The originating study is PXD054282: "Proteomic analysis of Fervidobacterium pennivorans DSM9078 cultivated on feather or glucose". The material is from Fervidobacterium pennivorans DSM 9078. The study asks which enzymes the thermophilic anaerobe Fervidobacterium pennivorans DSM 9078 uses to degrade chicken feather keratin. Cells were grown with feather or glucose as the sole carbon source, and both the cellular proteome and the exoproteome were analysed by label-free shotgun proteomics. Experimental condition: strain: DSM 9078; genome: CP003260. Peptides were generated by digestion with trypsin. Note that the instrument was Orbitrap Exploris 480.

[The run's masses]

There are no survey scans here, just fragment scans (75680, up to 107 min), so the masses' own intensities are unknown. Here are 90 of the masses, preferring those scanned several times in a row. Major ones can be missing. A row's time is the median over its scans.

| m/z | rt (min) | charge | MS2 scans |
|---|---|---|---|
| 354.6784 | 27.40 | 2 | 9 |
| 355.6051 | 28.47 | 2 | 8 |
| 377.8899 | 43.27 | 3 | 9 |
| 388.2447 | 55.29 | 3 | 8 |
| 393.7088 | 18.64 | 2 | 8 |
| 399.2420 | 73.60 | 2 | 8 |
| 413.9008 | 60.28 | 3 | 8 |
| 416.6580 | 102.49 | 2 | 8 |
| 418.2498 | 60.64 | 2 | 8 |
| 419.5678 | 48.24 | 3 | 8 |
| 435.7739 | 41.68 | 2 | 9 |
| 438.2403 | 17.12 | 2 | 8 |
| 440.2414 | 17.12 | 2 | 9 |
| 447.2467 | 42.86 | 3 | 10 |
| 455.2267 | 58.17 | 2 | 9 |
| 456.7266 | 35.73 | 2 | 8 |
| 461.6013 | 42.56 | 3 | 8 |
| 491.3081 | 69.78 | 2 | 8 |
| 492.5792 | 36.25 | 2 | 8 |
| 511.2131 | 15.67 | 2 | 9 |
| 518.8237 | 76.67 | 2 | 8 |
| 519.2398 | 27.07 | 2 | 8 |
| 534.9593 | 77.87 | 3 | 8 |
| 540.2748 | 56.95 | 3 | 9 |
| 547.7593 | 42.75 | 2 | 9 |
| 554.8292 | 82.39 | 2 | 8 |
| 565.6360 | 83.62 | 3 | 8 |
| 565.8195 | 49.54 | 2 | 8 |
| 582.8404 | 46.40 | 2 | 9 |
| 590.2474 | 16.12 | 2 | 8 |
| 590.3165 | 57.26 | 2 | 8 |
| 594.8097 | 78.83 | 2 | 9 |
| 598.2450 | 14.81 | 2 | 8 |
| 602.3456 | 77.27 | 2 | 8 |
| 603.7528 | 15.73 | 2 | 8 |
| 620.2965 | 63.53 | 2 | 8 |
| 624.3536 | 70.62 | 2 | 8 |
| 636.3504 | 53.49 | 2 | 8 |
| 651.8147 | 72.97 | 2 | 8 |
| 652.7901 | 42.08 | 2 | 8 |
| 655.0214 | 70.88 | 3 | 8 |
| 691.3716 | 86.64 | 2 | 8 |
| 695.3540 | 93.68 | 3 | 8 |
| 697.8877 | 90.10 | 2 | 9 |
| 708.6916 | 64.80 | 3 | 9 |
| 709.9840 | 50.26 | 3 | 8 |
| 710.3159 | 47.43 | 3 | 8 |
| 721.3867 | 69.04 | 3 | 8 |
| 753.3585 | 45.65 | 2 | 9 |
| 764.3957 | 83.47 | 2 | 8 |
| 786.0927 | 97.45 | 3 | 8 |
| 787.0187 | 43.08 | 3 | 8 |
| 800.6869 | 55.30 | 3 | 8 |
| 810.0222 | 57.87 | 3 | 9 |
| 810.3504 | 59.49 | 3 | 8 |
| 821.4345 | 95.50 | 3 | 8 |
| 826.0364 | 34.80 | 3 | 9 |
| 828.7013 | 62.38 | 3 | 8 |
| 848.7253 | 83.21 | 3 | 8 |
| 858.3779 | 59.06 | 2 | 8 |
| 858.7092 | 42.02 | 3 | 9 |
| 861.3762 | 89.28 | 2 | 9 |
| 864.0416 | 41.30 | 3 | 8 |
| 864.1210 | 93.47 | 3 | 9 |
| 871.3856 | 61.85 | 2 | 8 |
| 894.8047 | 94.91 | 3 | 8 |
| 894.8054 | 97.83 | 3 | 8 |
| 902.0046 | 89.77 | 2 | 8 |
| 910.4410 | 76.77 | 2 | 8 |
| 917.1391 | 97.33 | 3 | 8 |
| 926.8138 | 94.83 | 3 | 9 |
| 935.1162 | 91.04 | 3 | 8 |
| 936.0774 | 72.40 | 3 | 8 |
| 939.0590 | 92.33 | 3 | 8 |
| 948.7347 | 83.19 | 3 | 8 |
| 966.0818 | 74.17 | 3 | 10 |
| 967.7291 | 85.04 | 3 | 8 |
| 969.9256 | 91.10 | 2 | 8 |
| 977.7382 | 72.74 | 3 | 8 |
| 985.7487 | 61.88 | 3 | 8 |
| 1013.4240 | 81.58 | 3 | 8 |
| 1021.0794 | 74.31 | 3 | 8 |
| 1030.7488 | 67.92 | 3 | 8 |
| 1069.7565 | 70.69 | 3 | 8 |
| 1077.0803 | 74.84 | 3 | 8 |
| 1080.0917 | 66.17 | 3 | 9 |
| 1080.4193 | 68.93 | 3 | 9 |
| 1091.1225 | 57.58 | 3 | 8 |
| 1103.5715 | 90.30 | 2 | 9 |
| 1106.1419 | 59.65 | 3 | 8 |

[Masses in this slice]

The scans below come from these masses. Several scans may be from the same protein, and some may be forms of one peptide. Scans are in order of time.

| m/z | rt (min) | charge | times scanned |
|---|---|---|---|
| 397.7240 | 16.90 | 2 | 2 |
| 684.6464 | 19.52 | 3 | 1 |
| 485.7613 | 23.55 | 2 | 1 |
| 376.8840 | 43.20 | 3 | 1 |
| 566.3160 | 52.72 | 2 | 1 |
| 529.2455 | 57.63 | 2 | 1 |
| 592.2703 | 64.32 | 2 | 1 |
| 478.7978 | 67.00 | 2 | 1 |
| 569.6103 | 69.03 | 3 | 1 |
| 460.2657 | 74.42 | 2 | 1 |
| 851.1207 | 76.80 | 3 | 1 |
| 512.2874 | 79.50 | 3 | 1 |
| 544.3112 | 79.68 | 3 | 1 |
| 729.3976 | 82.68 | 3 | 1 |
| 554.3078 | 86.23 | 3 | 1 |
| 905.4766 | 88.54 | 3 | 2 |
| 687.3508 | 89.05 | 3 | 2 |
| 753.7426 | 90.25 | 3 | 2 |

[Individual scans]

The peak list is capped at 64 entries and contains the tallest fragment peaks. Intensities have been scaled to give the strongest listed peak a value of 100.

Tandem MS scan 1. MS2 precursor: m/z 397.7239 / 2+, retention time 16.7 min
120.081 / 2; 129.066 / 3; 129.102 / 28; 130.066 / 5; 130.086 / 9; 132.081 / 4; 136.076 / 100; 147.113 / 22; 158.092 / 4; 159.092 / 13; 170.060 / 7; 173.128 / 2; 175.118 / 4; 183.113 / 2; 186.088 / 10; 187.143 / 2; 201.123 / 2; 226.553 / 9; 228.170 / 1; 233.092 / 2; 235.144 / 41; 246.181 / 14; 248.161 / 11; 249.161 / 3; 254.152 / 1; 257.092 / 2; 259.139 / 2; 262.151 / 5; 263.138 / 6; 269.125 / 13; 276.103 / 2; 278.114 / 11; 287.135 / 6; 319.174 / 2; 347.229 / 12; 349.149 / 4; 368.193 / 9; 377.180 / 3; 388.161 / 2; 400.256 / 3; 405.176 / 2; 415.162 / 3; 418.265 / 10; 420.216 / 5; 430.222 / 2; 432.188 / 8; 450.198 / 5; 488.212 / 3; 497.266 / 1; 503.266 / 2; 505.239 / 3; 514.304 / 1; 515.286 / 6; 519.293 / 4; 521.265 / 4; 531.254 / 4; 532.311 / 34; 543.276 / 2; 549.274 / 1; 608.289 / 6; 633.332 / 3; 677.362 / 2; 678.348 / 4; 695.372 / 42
Top hit: VYNATVK - confident, 99%
Protein: Isoleucine--tRNA ligase (ileS, Q9XDB4)
Annotated peaks: 136.076 imm(Y), 695.372 y6, 235.144 a2, 532.311 y5, 129.102 y1-H2O, 147.113 y1, 246.181 y2, 269.125 internal-NAT-H2O, 347.229 y3, 278.114 internal-YN, 418.265 y4, 186.088 internal-NA, 130.086 y1-NH3, 263.138 b2, 287.135 internal-NAT, 515.286 y5-NH3, 450.198 internal-YNAT, 678.348 y6-NH3, 158.092 internal-NA-CO, 531.254 b5-H2O, 349.149 internal-YNA, 377.180 b3, 400.256 y4-H2O, 677.362 y6-H2O, 201.123 y4-NH3(2+), 228.170 y2-H2O, 549.274 b5, 514.304 y5-H2O

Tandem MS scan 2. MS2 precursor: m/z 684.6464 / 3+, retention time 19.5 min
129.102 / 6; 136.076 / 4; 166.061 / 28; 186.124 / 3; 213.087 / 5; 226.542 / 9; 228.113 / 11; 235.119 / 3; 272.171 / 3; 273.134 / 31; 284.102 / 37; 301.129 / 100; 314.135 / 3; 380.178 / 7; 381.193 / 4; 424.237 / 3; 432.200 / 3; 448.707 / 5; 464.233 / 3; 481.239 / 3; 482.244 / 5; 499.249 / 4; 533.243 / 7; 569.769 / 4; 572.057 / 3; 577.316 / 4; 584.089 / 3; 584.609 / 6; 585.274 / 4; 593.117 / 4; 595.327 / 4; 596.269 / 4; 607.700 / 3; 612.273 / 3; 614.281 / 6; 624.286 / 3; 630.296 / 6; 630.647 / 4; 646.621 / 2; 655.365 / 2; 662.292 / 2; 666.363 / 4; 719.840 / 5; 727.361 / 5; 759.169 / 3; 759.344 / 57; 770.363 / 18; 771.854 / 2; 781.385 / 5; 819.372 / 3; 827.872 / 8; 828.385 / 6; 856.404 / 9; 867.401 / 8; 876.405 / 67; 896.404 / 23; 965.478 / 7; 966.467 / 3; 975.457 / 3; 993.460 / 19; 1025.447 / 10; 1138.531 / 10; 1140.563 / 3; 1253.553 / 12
Top hit: YHPDTGKDLEHPETC(+57.02)PR - confident, 99%
Protein: Isoleucine--tRNA ligase (ileS, Q9XDB4)
Annotated peaks: 301.129 b2, 876.405 y15(2+), 759.344 y6, 273.134 a2, 896.404 y7, 770.363 y13(2+), 1253.553 y10, 1138.531 y9, 1025.447 y8, 867.401 y15-H2O(2+), 827.872 y14(2+), 380.178 y6(2+), 614.281 internal-PDTGKD, 630.296 y16(3+), 213.087 internal-PD, 448.707 y7(2+), 719.840 y12(2+), 499.249 internal-PDTGK, 569.769 y9(2+), 136.076 imm(Y), 272.171 y2, 314.135 internal-PDT, 235.119 internal-HP, 432.200 y3, 186.124 internal-GK, 662.292 y5

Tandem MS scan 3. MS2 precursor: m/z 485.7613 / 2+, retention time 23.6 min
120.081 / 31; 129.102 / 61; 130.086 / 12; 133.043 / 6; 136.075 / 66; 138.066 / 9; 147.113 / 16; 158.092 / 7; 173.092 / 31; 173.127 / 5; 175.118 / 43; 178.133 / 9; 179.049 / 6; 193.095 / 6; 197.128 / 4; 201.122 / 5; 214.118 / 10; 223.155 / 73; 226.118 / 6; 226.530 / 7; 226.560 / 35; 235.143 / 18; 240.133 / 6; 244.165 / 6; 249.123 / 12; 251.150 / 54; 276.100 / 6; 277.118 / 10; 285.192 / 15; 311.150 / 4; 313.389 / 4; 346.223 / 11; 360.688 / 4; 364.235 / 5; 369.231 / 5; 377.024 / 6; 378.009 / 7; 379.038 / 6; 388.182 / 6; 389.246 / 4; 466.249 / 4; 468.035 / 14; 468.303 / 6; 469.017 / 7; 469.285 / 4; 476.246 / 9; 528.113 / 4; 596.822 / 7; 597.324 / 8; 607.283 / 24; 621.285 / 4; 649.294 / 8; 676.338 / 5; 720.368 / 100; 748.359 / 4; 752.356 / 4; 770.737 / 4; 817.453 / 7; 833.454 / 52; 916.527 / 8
Top hit: HLLMATER - confident, 99%
Protein: Transcriptional regulator (Ferpe_0135, H9U9U7)
Annotated peaks: 720.368 y6, 223.155 a2, 251.150 b2, 833.454 y7, 175.118 y1, 173.092 internal-AT, 607.283 y5, 346.223 b3-H2O, 476.246 y4, 158.092 y1-NH3, 388.182 y3-NH3, 364.235 b3, 360.688 y6(2+)

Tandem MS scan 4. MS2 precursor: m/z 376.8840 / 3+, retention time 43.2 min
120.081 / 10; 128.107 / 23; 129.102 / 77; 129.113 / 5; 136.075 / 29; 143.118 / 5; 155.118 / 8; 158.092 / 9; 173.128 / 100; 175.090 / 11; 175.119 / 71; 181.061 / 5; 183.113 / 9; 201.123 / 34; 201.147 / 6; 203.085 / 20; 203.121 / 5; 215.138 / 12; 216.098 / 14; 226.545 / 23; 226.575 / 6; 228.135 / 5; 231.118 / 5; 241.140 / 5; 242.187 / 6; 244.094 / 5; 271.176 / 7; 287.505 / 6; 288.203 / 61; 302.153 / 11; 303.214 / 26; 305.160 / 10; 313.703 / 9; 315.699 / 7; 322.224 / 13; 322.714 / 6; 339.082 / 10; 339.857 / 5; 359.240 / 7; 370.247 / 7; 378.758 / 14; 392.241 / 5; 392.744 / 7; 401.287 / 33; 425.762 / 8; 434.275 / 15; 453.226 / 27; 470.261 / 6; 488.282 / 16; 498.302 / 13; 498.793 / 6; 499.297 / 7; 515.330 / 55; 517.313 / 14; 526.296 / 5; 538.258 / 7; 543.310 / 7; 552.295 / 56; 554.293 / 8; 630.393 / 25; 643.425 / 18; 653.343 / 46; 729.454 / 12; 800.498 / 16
Top hit: NEELKNLLR - confident, 99%
Protein: Isoleucine--tRNA ligase (ileS, Q9XDB4)
Annotated peaks: 175.119 y1, 288.203 y2, 515.330 y4, 401.287 y3, 643.425 y5, 434.275 y7-H2O(2+), 378.758 y6(2+), 216.098 a2, 498.302 y4-NH3, 158.092 y1-NH3, 313.703 y5-NH3(2+), 271.176 y2-NH3, 499.297 y8-H2O(2+)+i, 370.247 y6-NH3(2+), 201.147 y3(2+), 498.793 y8-H2O(2+), 244.094 b2, 129.113 imm(R)

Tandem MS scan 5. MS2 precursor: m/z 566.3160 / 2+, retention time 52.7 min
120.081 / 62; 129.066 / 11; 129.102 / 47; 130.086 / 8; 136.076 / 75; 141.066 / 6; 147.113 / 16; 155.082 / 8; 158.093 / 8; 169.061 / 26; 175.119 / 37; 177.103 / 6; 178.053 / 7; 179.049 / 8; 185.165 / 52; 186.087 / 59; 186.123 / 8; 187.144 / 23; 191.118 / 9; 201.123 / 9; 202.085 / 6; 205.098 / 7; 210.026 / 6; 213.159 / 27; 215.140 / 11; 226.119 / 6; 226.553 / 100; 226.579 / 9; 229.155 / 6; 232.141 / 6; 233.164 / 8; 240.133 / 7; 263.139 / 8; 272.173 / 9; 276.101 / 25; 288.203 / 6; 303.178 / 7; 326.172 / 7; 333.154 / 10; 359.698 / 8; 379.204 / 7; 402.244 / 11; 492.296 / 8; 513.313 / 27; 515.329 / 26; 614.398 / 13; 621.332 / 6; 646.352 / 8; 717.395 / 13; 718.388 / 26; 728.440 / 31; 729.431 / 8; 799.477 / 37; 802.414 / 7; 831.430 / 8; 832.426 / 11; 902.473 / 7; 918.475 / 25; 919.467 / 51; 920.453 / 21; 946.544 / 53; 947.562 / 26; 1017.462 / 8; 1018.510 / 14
Top hit: GQFANVLVQR - confident, 99%
Protein: Isoleucine--tRNA ligase (ileS, Q9XDB4)
Annotated peaks: 120.081 imm(F), 186.087 b2, 946.544 y8, 175.119 y1, 799.477 y7, 728.440 y6, 169.061 b2-NH3, 515.329 y4, 614.398 y5, 402.244 y3, 333.154 b3, 158.093 a2, 303.178 y2

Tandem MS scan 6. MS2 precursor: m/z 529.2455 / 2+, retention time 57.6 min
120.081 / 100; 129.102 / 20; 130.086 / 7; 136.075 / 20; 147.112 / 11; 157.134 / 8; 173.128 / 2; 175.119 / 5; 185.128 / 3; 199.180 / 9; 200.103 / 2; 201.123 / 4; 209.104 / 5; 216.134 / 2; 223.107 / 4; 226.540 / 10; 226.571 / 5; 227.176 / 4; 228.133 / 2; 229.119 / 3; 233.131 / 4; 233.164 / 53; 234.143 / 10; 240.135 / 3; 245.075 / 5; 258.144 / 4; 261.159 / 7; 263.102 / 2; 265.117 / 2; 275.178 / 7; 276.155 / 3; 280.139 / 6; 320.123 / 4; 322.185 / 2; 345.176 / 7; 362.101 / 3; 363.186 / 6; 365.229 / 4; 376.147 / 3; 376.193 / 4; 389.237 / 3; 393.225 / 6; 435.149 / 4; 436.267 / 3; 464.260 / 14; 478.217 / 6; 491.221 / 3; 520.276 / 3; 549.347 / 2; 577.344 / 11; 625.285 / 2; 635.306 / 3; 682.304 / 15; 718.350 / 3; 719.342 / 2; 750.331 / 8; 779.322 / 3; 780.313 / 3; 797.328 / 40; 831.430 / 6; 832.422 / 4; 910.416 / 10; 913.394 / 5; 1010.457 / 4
Top hit: FLDGFDESK - confident, 99%
Protein: Na+/H+ antiporter NhaD-like permease (Ferpe_0767, H9UBJ1)
Annotated peaks: 120.081 imm(F), 233.164 a2, 797.328 y7, 129.102 y1-H2O, 682.304 y6, 147.112 y1, 234.143 y2, 910.416 y8, 261.159 b2, 345.176 y3-H2O, 130.086 y1-NH3, 478.217 y4, 363.186 y3, 245.075 internal-DE, 320.123 internal-DGF, 435.149 internal-DGFD, 201.123 internal-LD-CO, 376.193 b3, 779.322 y7-H2O, 780.313 y7-NH3, 229.119 internal-LD, 216.134 y2-H2O, 625.285 y5, 263.102 internal-FD

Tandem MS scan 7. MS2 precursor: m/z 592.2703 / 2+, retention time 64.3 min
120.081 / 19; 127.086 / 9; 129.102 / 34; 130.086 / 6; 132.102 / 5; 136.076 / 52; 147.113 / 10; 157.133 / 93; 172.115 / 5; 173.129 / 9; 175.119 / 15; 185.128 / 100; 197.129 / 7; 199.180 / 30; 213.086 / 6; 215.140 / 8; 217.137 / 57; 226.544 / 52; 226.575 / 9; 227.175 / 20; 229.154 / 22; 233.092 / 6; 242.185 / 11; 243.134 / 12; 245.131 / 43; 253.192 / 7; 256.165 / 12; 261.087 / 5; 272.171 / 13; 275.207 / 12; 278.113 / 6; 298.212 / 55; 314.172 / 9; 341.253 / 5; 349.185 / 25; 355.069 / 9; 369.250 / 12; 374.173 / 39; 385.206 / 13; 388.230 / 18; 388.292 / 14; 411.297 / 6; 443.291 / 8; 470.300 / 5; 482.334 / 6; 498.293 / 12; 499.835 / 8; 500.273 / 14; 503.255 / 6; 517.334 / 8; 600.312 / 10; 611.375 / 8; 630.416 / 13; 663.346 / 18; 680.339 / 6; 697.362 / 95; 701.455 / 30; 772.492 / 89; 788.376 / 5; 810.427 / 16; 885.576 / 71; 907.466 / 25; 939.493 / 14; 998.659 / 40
Top hit: no reliable match
Some peaks fit a peptide that may have been co-isolated: MLEIPPDVGGR/2 at m/z 592.31, with 175.119 y1, 245.131 b2, 374.173 b3, 388.230 y4, 503.255 y5, 600.312 y6, 697.362 y7, 939.493 y9

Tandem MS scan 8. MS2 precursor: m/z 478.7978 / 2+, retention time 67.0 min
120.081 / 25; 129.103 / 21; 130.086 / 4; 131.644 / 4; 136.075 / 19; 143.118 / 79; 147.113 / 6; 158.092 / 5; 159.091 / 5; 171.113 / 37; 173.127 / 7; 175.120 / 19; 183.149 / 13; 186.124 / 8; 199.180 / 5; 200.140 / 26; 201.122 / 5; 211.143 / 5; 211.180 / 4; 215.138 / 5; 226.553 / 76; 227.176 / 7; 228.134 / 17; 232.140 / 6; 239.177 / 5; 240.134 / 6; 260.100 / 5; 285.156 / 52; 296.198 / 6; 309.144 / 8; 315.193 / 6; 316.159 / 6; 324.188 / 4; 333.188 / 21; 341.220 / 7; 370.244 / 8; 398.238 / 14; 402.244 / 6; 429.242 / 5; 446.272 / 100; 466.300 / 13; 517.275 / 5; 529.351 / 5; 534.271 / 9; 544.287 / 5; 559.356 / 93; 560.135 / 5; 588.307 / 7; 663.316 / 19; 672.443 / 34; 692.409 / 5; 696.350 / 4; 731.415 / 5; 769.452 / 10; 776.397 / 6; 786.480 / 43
Top hit: GLNLILTGR - confident, 99%
Protein: Short-chain dehydrogenase (Ferpe_0626, H9UB62)
Annotated peaks: 446.272 y4, 559.356 y5, 143.118 a2, 285.156 b3, 786.480 y7, 171.113 b2, 672.443 y6, 200.140 internal-LN-CO, 333.188 y3, 175.120 y1, 228.134 internal-LN, 398.238 b4, 769.452 y7-NH3, 370.244 a4, 341.220 internal-LNL, 227.176 internal-LI, 316.159 y3-NH3, 232.140 y2, 158.092 y1-NH3, 429.242 y4-NH3, 199.180 internal-LI-CO, 215.138 internal-LT

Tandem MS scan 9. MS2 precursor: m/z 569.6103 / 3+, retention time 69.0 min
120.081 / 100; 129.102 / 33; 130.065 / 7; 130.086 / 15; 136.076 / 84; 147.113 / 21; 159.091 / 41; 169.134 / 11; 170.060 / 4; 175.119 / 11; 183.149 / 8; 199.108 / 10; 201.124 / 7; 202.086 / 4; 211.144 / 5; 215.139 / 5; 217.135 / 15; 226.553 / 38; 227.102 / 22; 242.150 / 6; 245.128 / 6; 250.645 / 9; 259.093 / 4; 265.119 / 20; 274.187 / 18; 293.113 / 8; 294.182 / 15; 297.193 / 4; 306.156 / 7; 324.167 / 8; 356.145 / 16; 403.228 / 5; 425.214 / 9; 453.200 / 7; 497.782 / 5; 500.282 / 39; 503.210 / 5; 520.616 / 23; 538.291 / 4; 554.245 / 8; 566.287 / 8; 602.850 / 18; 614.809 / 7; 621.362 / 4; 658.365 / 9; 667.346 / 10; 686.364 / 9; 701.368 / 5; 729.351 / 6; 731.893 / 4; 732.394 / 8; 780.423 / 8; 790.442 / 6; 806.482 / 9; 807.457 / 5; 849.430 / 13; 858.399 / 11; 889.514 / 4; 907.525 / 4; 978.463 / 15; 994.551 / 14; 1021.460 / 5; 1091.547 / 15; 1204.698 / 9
Top hit: YESVHLEYWPEVR - confident, 99%
Protein: Isoleucine--tRNA ligase (ileS, Q9XDB4)
Annotated peaks: 136.076 imm(Y), 159.091 imm(W), 500.282 y4, 265.119 a2, 274.187 y2, 978.463 y7, 1091.547 y8, 849.430 y6, 175.119 y1, 858.399 b7, 686.364 y5, 425.214 y6(2+), 250.645 y4(2+), 293.113 b2, 324.167 internal-SVH, 614.809 y9(2+), 306.156 internal-SVH-H2O, 729.351 b6, 1021.460 b8, 403.228 y3
Looks chimeric with: FPEEPLSTGKDVLFK/3 at m/z 569.64, with 147.113 y1, 245.128 b2, 294.182 y2, 503.210 b4, 621.362 y5, 806.482 y7, 907.525 y8, 994.551 y9, 1204.698 y11

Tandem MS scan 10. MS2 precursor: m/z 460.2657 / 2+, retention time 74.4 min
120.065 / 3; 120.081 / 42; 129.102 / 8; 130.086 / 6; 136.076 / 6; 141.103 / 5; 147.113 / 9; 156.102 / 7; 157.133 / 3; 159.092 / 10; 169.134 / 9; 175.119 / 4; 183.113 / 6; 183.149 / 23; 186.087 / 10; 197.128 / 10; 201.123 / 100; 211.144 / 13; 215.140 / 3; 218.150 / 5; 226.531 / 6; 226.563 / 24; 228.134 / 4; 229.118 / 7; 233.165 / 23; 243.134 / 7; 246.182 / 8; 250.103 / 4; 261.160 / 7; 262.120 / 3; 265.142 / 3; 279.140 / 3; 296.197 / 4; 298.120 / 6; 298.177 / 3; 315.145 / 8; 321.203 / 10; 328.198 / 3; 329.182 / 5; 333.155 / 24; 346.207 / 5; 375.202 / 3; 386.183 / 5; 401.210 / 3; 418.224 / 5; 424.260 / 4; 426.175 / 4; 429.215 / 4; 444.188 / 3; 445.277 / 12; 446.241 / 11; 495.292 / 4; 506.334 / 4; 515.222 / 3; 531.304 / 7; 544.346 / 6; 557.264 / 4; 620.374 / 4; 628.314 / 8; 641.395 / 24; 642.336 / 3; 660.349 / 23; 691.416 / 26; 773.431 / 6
Top hit: DIANFLVK - probable, 95%
Protein: Na+/H+ antiporter NhaD-like permease (Ferpe_0767, H9UBJ1)
Annotated peaks: 201.123 a2, 120.081 imm(F), 691.416 y6, 333.155 internal-ANF, 446.241 internal-IANF, 147.113 y1, 129.102 y1-H2O, 246.182 y2, 229.118 b2, 130.086 y1-NH3, 773.431 b7, 346.207 y6(2+), 506.334 y4, 620.374 y5, 375.202 internal-NFL

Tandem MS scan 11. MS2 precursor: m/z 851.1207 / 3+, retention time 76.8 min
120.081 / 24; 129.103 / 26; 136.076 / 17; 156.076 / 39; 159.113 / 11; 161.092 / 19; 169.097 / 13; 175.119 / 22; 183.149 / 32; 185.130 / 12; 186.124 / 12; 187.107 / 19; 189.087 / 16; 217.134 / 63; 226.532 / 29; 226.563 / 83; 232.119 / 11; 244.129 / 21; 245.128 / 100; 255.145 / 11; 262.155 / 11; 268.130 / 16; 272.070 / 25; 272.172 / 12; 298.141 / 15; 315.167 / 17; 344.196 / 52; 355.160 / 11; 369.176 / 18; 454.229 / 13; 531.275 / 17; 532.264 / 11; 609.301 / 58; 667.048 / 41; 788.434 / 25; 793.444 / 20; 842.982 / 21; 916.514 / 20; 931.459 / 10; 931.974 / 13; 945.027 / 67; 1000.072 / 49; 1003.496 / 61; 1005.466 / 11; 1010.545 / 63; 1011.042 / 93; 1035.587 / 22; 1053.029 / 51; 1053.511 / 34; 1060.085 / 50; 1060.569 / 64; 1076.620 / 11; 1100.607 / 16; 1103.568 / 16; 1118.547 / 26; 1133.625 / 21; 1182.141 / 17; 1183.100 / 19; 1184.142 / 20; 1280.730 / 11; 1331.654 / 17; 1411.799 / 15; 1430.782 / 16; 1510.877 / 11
Top hit: STPFVMGFVSAGGRPLPLKPQEVH - confident, 99%
Protein: Transcription termination/antitermination protein NusG (nusG, H9UCM8)
Annotated peaks: 1011.042 y19(2+)+i, 945.027 y18(2+), 1010.545 y19(2+), 609.301 y5, 344.196 internal-PFV, 1060.085 y20(2+), 156.076 y1, 1053.511 b10, 788.434 y22(3+), 120.081 imm(F), 842.982 y16(2+), 1133.625 y21(2+), 793.444 y15(2+), 916.514 y17(2+), 161.092 a2, 315.167 internal-VSAG, 1182.141 y22(2+), 189.087 b2, 268.130 b3-H2O, 454.229 internal-PQEV, 355.160 internal-PQE, 255.145 y2

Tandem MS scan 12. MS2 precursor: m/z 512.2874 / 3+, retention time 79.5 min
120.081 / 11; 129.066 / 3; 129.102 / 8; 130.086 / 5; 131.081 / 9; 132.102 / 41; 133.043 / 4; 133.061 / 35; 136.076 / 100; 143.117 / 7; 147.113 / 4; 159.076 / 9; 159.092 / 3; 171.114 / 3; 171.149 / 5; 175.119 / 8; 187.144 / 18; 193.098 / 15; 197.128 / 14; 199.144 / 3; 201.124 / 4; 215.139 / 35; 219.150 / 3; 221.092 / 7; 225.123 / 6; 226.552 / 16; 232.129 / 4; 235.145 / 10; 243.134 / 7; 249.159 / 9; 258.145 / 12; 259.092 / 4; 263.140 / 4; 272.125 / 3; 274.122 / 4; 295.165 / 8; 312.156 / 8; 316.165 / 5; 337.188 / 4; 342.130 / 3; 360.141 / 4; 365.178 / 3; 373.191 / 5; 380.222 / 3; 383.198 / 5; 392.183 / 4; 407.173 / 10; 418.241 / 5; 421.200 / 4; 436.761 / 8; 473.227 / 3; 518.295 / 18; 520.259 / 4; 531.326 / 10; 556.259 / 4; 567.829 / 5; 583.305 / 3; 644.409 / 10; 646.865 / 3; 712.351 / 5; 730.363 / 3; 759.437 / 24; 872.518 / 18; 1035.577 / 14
Top hit: ELSAVYLDILKDR - confident, 99%
Protein: Isoleucine--tRNA ligase (ileS, Q9XDB4)
Annotated peaks: 136.076 imm(Y), 215.139 a2, 759.437 y6, 872.518 y7, 518.295 y8(2+), 1035.577 y8, 258.145 internal-SAV, 235.145 internal-VY-CO, 531.326 y4, 644.409 y5, 131.081 internal-SA-CO, 159.076 internal-SA, 175.119 y1, 436.761 y7(2+), 312.156 b3-H2O, 243.134 b2, 143.117 internal-AV-CO, 225.123 b2-H2O, 567.829 y9(2+), 418.241 y3, 263.140 internal-VY, 201.124 internal-LS, 392.183 internal-YLD, 646.865 y11(2+), 171.114 internal-AV, 380.222 y6(2+)

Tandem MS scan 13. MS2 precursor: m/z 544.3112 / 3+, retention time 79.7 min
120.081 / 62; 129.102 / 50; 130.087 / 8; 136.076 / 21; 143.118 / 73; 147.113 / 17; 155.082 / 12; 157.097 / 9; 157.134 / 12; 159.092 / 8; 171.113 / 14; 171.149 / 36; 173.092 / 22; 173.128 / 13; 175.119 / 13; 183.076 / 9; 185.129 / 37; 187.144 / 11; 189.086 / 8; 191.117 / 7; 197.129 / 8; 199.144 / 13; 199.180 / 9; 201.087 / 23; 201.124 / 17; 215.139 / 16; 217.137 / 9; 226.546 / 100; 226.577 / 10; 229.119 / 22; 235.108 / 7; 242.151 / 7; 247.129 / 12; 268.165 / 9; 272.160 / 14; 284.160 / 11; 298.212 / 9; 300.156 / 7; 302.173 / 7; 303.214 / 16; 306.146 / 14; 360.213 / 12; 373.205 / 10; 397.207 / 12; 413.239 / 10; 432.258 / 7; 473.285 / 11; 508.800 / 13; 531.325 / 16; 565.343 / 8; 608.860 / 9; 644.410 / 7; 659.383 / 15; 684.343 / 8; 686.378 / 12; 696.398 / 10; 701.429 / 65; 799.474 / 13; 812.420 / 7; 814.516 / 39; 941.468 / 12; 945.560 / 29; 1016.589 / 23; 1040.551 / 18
Top hit: EAITSLAMLGIVEKR - confident, 99%
Protein: Transcriptional regulator (Ferpe_0135, H9U9U7)
Annotated peaks: 701.429 y6, 814.516 y7, 945.560 y8, 1016.589 y9, 201.087 b2, 173.092 a2, 303.214 y2, 531.325 y4, 659.383 y12(2+), 272.160 internal-SLA, 508.800 y9(2+), 175.119 y1, 686.378 b7, 397.207 b4-H2O, 473.285 y8(2+), 284.160 internal-ITS-H2O, 608.860 y11(2+), 183.076 b2-H2O, 565.343 y10(2+), 644.410 y5, 432.258 y3, 302.173 internal-ITS

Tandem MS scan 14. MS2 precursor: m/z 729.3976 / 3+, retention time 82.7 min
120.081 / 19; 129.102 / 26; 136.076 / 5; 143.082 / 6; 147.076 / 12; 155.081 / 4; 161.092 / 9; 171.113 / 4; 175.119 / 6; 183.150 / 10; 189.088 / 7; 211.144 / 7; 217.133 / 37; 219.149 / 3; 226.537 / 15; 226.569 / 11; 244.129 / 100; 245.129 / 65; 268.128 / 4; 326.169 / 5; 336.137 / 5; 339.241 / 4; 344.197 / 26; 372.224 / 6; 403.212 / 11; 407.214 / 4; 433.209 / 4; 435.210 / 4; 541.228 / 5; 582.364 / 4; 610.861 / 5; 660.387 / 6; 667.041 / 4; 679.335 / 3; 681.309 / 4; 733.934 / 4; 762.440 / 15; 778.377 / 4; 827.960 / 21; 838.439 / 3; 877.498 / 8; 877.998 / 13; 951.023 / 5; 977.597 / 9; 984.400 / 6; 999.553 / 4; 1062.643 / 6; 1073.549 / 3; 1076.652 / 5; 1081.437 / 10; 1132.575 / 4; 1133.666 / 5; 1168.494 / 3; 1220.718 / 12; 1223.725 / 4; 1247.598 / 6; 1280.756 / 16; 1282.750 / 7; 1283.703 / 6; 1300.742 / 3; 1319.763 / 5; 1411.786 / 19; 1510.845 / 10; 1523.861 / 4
Compared with scan 11, the neutral mass is about 365.17 Da lighter. The peaks in common include scan 11's b2. Moved by the same mass, divided by the ion's charge: scan 11's y5 to 244.129 (y2 here), y15(2+) to 610.861 (y12(2+) here), y16(2+) to 660.387 (y13(2+) here), y17(2+) to 733.934 (y14(2+) here), y18(2+) to 762.440 (y15(2+) here).
Top hit: STPFVMGFVSAGGRPLPLKPQ - confident, 99%
Protein: Transcription termination/antitermination protein NusG (nusG, H9UCM8)
Annotated peaks: 244.129 y2, 344.197 internal-PFV, 827.960 y16(2+), 120.081 imm(F), 762.440 y15(2+), 877.998 y17(2+)+i, 147.076 y1, 1220.718 y12, 161.092 a2, 877.498 y17(2+), 189.088 b2, 372.224 y3, 660.387 y13(2+), 1062.643 y10, 1319.763 y13, 1133.666 y11, 336.137 internal-MGF, 610.861 y12(2+), 951.023 y18(2+), 268.128 b3-H2O, 435.210 internal-FVMG, 733.934 y14(2+), 999.553 y19(2+), 339.241 internal-PLK, 582.364 y5, 1523.861 y15, 433.209 b4

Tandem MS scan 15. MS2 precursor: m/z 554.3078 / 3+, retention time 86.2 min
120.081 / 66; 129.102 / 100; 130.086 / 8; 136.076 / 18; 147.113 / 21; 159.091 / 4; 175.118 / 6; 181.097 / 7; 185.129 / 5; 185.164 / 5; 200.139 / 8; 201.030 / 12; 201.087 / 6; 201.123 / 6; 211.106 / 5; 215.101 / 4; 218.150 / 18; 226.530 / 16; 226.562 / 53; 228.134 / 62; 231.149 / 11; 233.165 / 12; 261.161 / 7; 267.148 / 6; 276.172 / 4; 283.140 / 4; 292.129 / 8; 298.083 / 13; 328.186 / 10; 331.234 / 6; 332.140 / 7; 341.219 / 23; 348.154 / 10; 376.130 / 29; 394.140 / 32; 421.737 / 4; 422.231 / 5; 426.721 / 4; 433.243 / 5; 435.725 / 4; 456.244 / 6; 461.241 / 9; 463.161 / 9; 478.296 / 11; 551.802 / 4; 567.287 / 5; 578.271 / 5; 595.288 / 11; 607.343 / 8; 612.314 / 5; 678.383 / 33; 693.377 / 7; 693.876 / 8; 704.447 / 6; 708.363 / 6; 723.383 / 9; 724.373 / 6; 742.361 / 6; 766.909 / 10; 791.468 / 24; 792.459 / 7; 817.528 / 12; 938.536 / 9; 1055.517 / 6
Top hit: KFFGDKFIAEFLAK - confident, 99%
Protein: Short-chain dehydrogenase (Ferpe_0626, H9UB62)
Annotated peaks: 129.102 y1-H2O, 120.081 imm(F), 678.383 y6, 791.468 y7, 147.113 y1, 218.150 y2, 478.296 y4, 595.288 b5, 766.909 y13(2+), 348.154 internal-AEF, 461.241 internal-FIAE, 938.536 y8, 723.383 b6, 130.086 y1-NH3, 200.139 y2-H2O, 607.343 y5, 693.876 y12(2+)+i, 693.377 y12(2+), 201.123 y2-NH3, 331.234 y3, 426.721 b7-H2O(2+), 276.172 b2, 435.725 b7(2+)

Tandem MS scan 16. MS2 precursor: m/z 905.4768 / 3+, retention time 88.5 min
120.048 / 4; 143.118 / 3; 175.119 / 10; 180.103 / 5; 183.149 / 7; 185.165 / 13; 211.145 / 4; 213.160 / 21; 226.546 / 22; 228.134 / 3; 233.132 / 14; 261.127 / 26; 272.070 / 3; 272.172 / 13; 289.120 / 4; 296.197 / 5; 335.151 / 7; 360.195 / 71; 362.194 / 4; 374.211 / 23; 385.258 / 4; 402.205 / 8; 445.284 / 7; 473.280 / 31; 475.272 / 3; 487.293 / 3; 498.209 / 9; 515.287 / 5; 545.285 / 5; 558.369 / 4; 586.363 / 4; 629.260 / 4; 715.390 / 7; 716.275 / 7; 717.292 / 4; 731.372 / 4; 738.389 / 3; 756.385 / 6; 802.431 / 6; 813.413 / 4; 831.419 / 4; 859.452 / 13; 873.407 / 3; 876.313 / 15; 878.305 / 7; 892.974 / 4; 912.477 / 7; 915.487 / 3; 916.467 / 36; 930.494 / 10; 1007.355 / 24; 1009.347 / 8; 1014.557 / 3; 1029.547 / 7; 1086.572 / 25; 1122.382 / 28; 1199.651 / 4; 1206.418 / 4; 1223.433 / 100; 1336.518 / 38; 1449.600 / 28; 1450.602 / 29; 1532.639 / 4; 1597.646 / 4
Top hit: no confident match
Some peaks fit a peptide that may have been co-isolated: VLM(+15.99)LITDMC(+57.02)SMYC(+57.02)R/2 at m/z 904.90, with 175.119 y1, 213.160 b2, 335.151 y2, 360.195 b3, 473.280 b4, 586.363 b5, 876.313 y6, 1007.355 y7, 1122.382 y8, 1223.433 y9, 1336.518 y10, 1449.600 y11

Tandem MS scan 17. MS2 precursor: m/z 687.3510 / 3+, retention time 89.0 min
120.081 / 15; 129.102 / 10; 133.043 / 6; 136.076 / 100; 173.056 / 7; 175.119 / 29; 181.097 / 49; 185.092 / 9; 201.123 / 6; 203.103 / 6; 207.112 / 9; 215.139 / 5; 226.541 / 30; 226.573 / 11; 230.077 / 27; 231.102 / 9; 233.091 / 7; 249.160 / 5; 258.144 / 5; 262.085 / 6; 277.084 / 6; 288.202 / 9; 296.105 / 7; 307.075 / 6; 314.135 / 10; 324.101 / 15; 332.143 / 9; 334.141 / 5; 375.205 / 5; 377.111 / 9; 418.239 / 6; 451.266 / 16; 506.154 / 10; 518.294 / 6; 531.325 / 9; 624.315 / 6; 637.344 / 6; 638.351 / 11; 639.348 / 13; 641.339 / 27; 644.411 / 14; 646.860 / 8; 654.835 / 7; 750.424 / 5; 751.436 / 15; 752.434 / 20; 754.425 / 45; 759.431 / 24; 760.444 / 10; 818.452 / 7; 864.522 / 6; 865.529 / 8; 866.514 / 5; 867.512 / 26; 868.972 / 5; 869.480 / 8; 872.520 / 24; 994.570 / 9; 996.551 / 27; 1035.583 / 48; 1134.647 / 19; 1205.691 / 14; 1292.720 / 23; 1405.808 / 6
Against scan 12, the neutral mass is about 525.19 Da heavier. The peaks in common include that scan's y3, y4, y5, y6, y7, y8, y8(2+) and y11(2+).
Top hit: YC(+57.02)TTELSAVYLDILKDR - confident, 99%
Protein: Isoleucine--tRNA ligase (ileS, Q9XDB4)
Annotated peaks: 136.076 imm(Y), 1035.583 y8, 175.119 y1, 759.431 y6, 872.520 y7, 1292.720 y11, 1134.647 y9, 324.101 b2, 644.411 y5, 1205.691 y10, 638.351 y11-NH3(2+), 314.135 internal-TTE-H2O, 185.092 internal-TT-H2O, 531.325 y4, 332.143 internal-TTE, 646.860 y11(2+), 869.480 y15(2+)+i, 296.105 a2, 818.452 y14(2+), 201.123 internal-LS, 518.294 y8(2+), 1405.808 y12, 418.239 y3, 133.043 imm(C(cam)), 203.103 internal-TT, 262.085 internal-C(+57.02)T, 868.972 y15(2+), 258.144 internal-SAV

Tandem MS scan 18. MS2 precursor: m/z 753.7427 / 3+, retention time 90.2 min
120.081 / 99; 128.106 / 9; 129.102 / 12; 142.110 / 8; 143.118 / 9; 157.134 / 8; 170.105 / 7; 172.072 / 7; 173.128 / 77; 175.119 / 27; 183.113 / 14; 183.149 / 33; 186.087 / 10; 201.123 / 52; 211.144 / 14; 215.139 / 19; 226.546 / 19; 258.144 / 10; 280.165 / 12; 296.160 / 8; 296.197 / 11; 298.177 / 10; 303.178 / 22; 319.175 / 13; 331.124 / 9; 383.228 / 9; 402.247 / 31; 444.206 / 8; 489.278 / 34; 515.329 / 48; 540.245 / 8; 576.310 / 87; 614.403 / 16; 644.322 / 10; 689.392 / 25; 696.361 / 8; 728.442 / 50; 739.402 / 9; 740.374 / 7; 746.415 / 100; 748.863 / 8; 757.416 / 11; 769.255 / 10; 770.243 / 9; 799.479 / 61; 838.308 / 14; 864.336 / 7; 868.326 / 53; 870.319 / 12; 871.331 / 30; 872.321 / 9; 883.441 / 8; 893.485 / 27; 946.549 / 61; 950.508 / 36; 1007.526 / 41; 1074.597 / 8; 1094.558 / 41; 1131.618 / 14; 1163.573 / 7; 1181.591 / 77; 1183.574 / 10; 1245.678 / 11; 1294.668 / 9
Relative to scan 5, this peptide measures about 1127.59 Da heavier. Shared peaks include scan 5's y1, y2, y3, y4, y5, y6, y7 and y8.
Top hit: VTLSENISGLNGQFANVLVQR - confident, 99%
Protein: Isoleucine--tRNA ligase (ileS, Q9XDB4)
Annotated peaks: 120.081 imm(F), 173.128 a2, 799.479 y7, 946.549 y8, 201.123 b2, 728.442 y6, 515.329 y4, 402.247 y3, 175.119 y1, 303.178 y2, 215.139 internal-TL, 614.403 y5, 183.113 b2-H2O, 1131.618 y10, 296.197 b3-H2O, 757.416 b7, 1245.678 y11, 644.322 b6, 186.087 internal-GQ, 258.144 internal-ISG, 331.124 internal-SEN, 383.228 b4-H2O, 739.402 b7-H2O, 1074.597 y9, 444.206 internal-LSEN, 883.441 b9-H2O, 172.072 internal-NG, 740.374 b7-NH3

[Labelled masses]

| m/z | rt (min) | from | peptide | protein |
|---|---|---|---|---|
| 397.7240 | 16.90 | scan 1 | VYNATVK | ileS |
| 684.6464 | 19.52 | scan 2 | YHPDTGKDLEHPETC(+57.02)PR | ileS |
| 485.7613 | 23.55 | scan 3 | HLLMATER | Transcriptional regulator (H9U9U7) |
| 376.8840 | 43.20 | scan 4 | NEELKNLLR | ileS |
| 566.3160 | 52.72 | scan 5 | GQFANVLVQR | ileS |
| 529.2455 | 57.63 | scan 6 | FLDGFDESK | Na+/H+ antiporter NhaD-like permease (H9UBJ1) |
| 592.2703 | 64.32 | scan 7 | unlabelled | - |
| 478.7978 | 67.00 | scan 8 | GLNLILTGR | Short-chain dehydrogenase (H9UB62) |
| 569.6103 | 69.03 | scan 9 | YESVHLEYWPEVR | ileS |
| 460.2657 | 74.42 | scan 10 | DIANFLVK | Na+/H+ antiporter NhaD-like permease (H9UBJ1) |
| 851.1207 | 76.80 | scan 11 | STPFVMGFVSAGGRPLPLKPQEVH | nusG |
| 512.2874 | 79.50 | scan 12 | ELSAVYLDILKDR | ileS |
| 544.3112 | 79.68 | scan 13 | EAITSLAMLGIVEKR | Transcriptional regulator (H9U9U7) |
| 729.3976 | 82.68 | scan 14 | STPFVMGFVSAGGRPLPLKPQ | nusG |
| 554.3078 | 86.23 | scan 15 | KFFGDKFIAEFLAK | Short-chain dehydrogenase (H9UB62) |
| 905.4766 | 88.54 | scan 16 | unlabelled | - |
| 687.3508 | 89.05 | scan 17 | YC(+57.02)TTELSAVYLDILKDR | ileS |
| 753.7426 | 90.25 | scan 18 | VTLSENISGLNGQFANVLVQR | ileS |

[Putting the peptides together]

- Scans 1, 2, 4, 5, 9, 12, 17 and 18: 8 peptides of Isoleucine--tRNA ligase (ileS, Q9XDB4). These scans cover residues 698-721, 770-782, 831-839, 854-874 and 886-902 of its 912 residues.
- Scans 3 and 13: 2 peptides of Transcriptional regulator (Ferpe_0135, H9U9U7). These scans cover residues 52-66 and 218-225 of its 251 residues.
- Scans 6 and 10: 2 peptides of Na+/H+ antiporter NhaD-like permease (Ferpe_0767, H9UBJ1). These scans cover residues 206-214 and 299-306 of its 427 residues.
- Scans 8 and 15: 2 peptides of Short-chain dehydrogenase (Ferpe_0626, H9UB62). These scans cover residues 34-42 and 241-254 of its 256 residues.
- Scans 11 and 14: 2 peptides of Transcription termination/antitermination protein NusG (nusG, H9UCM8). These scans cover residues 253-276 of its 355 residues.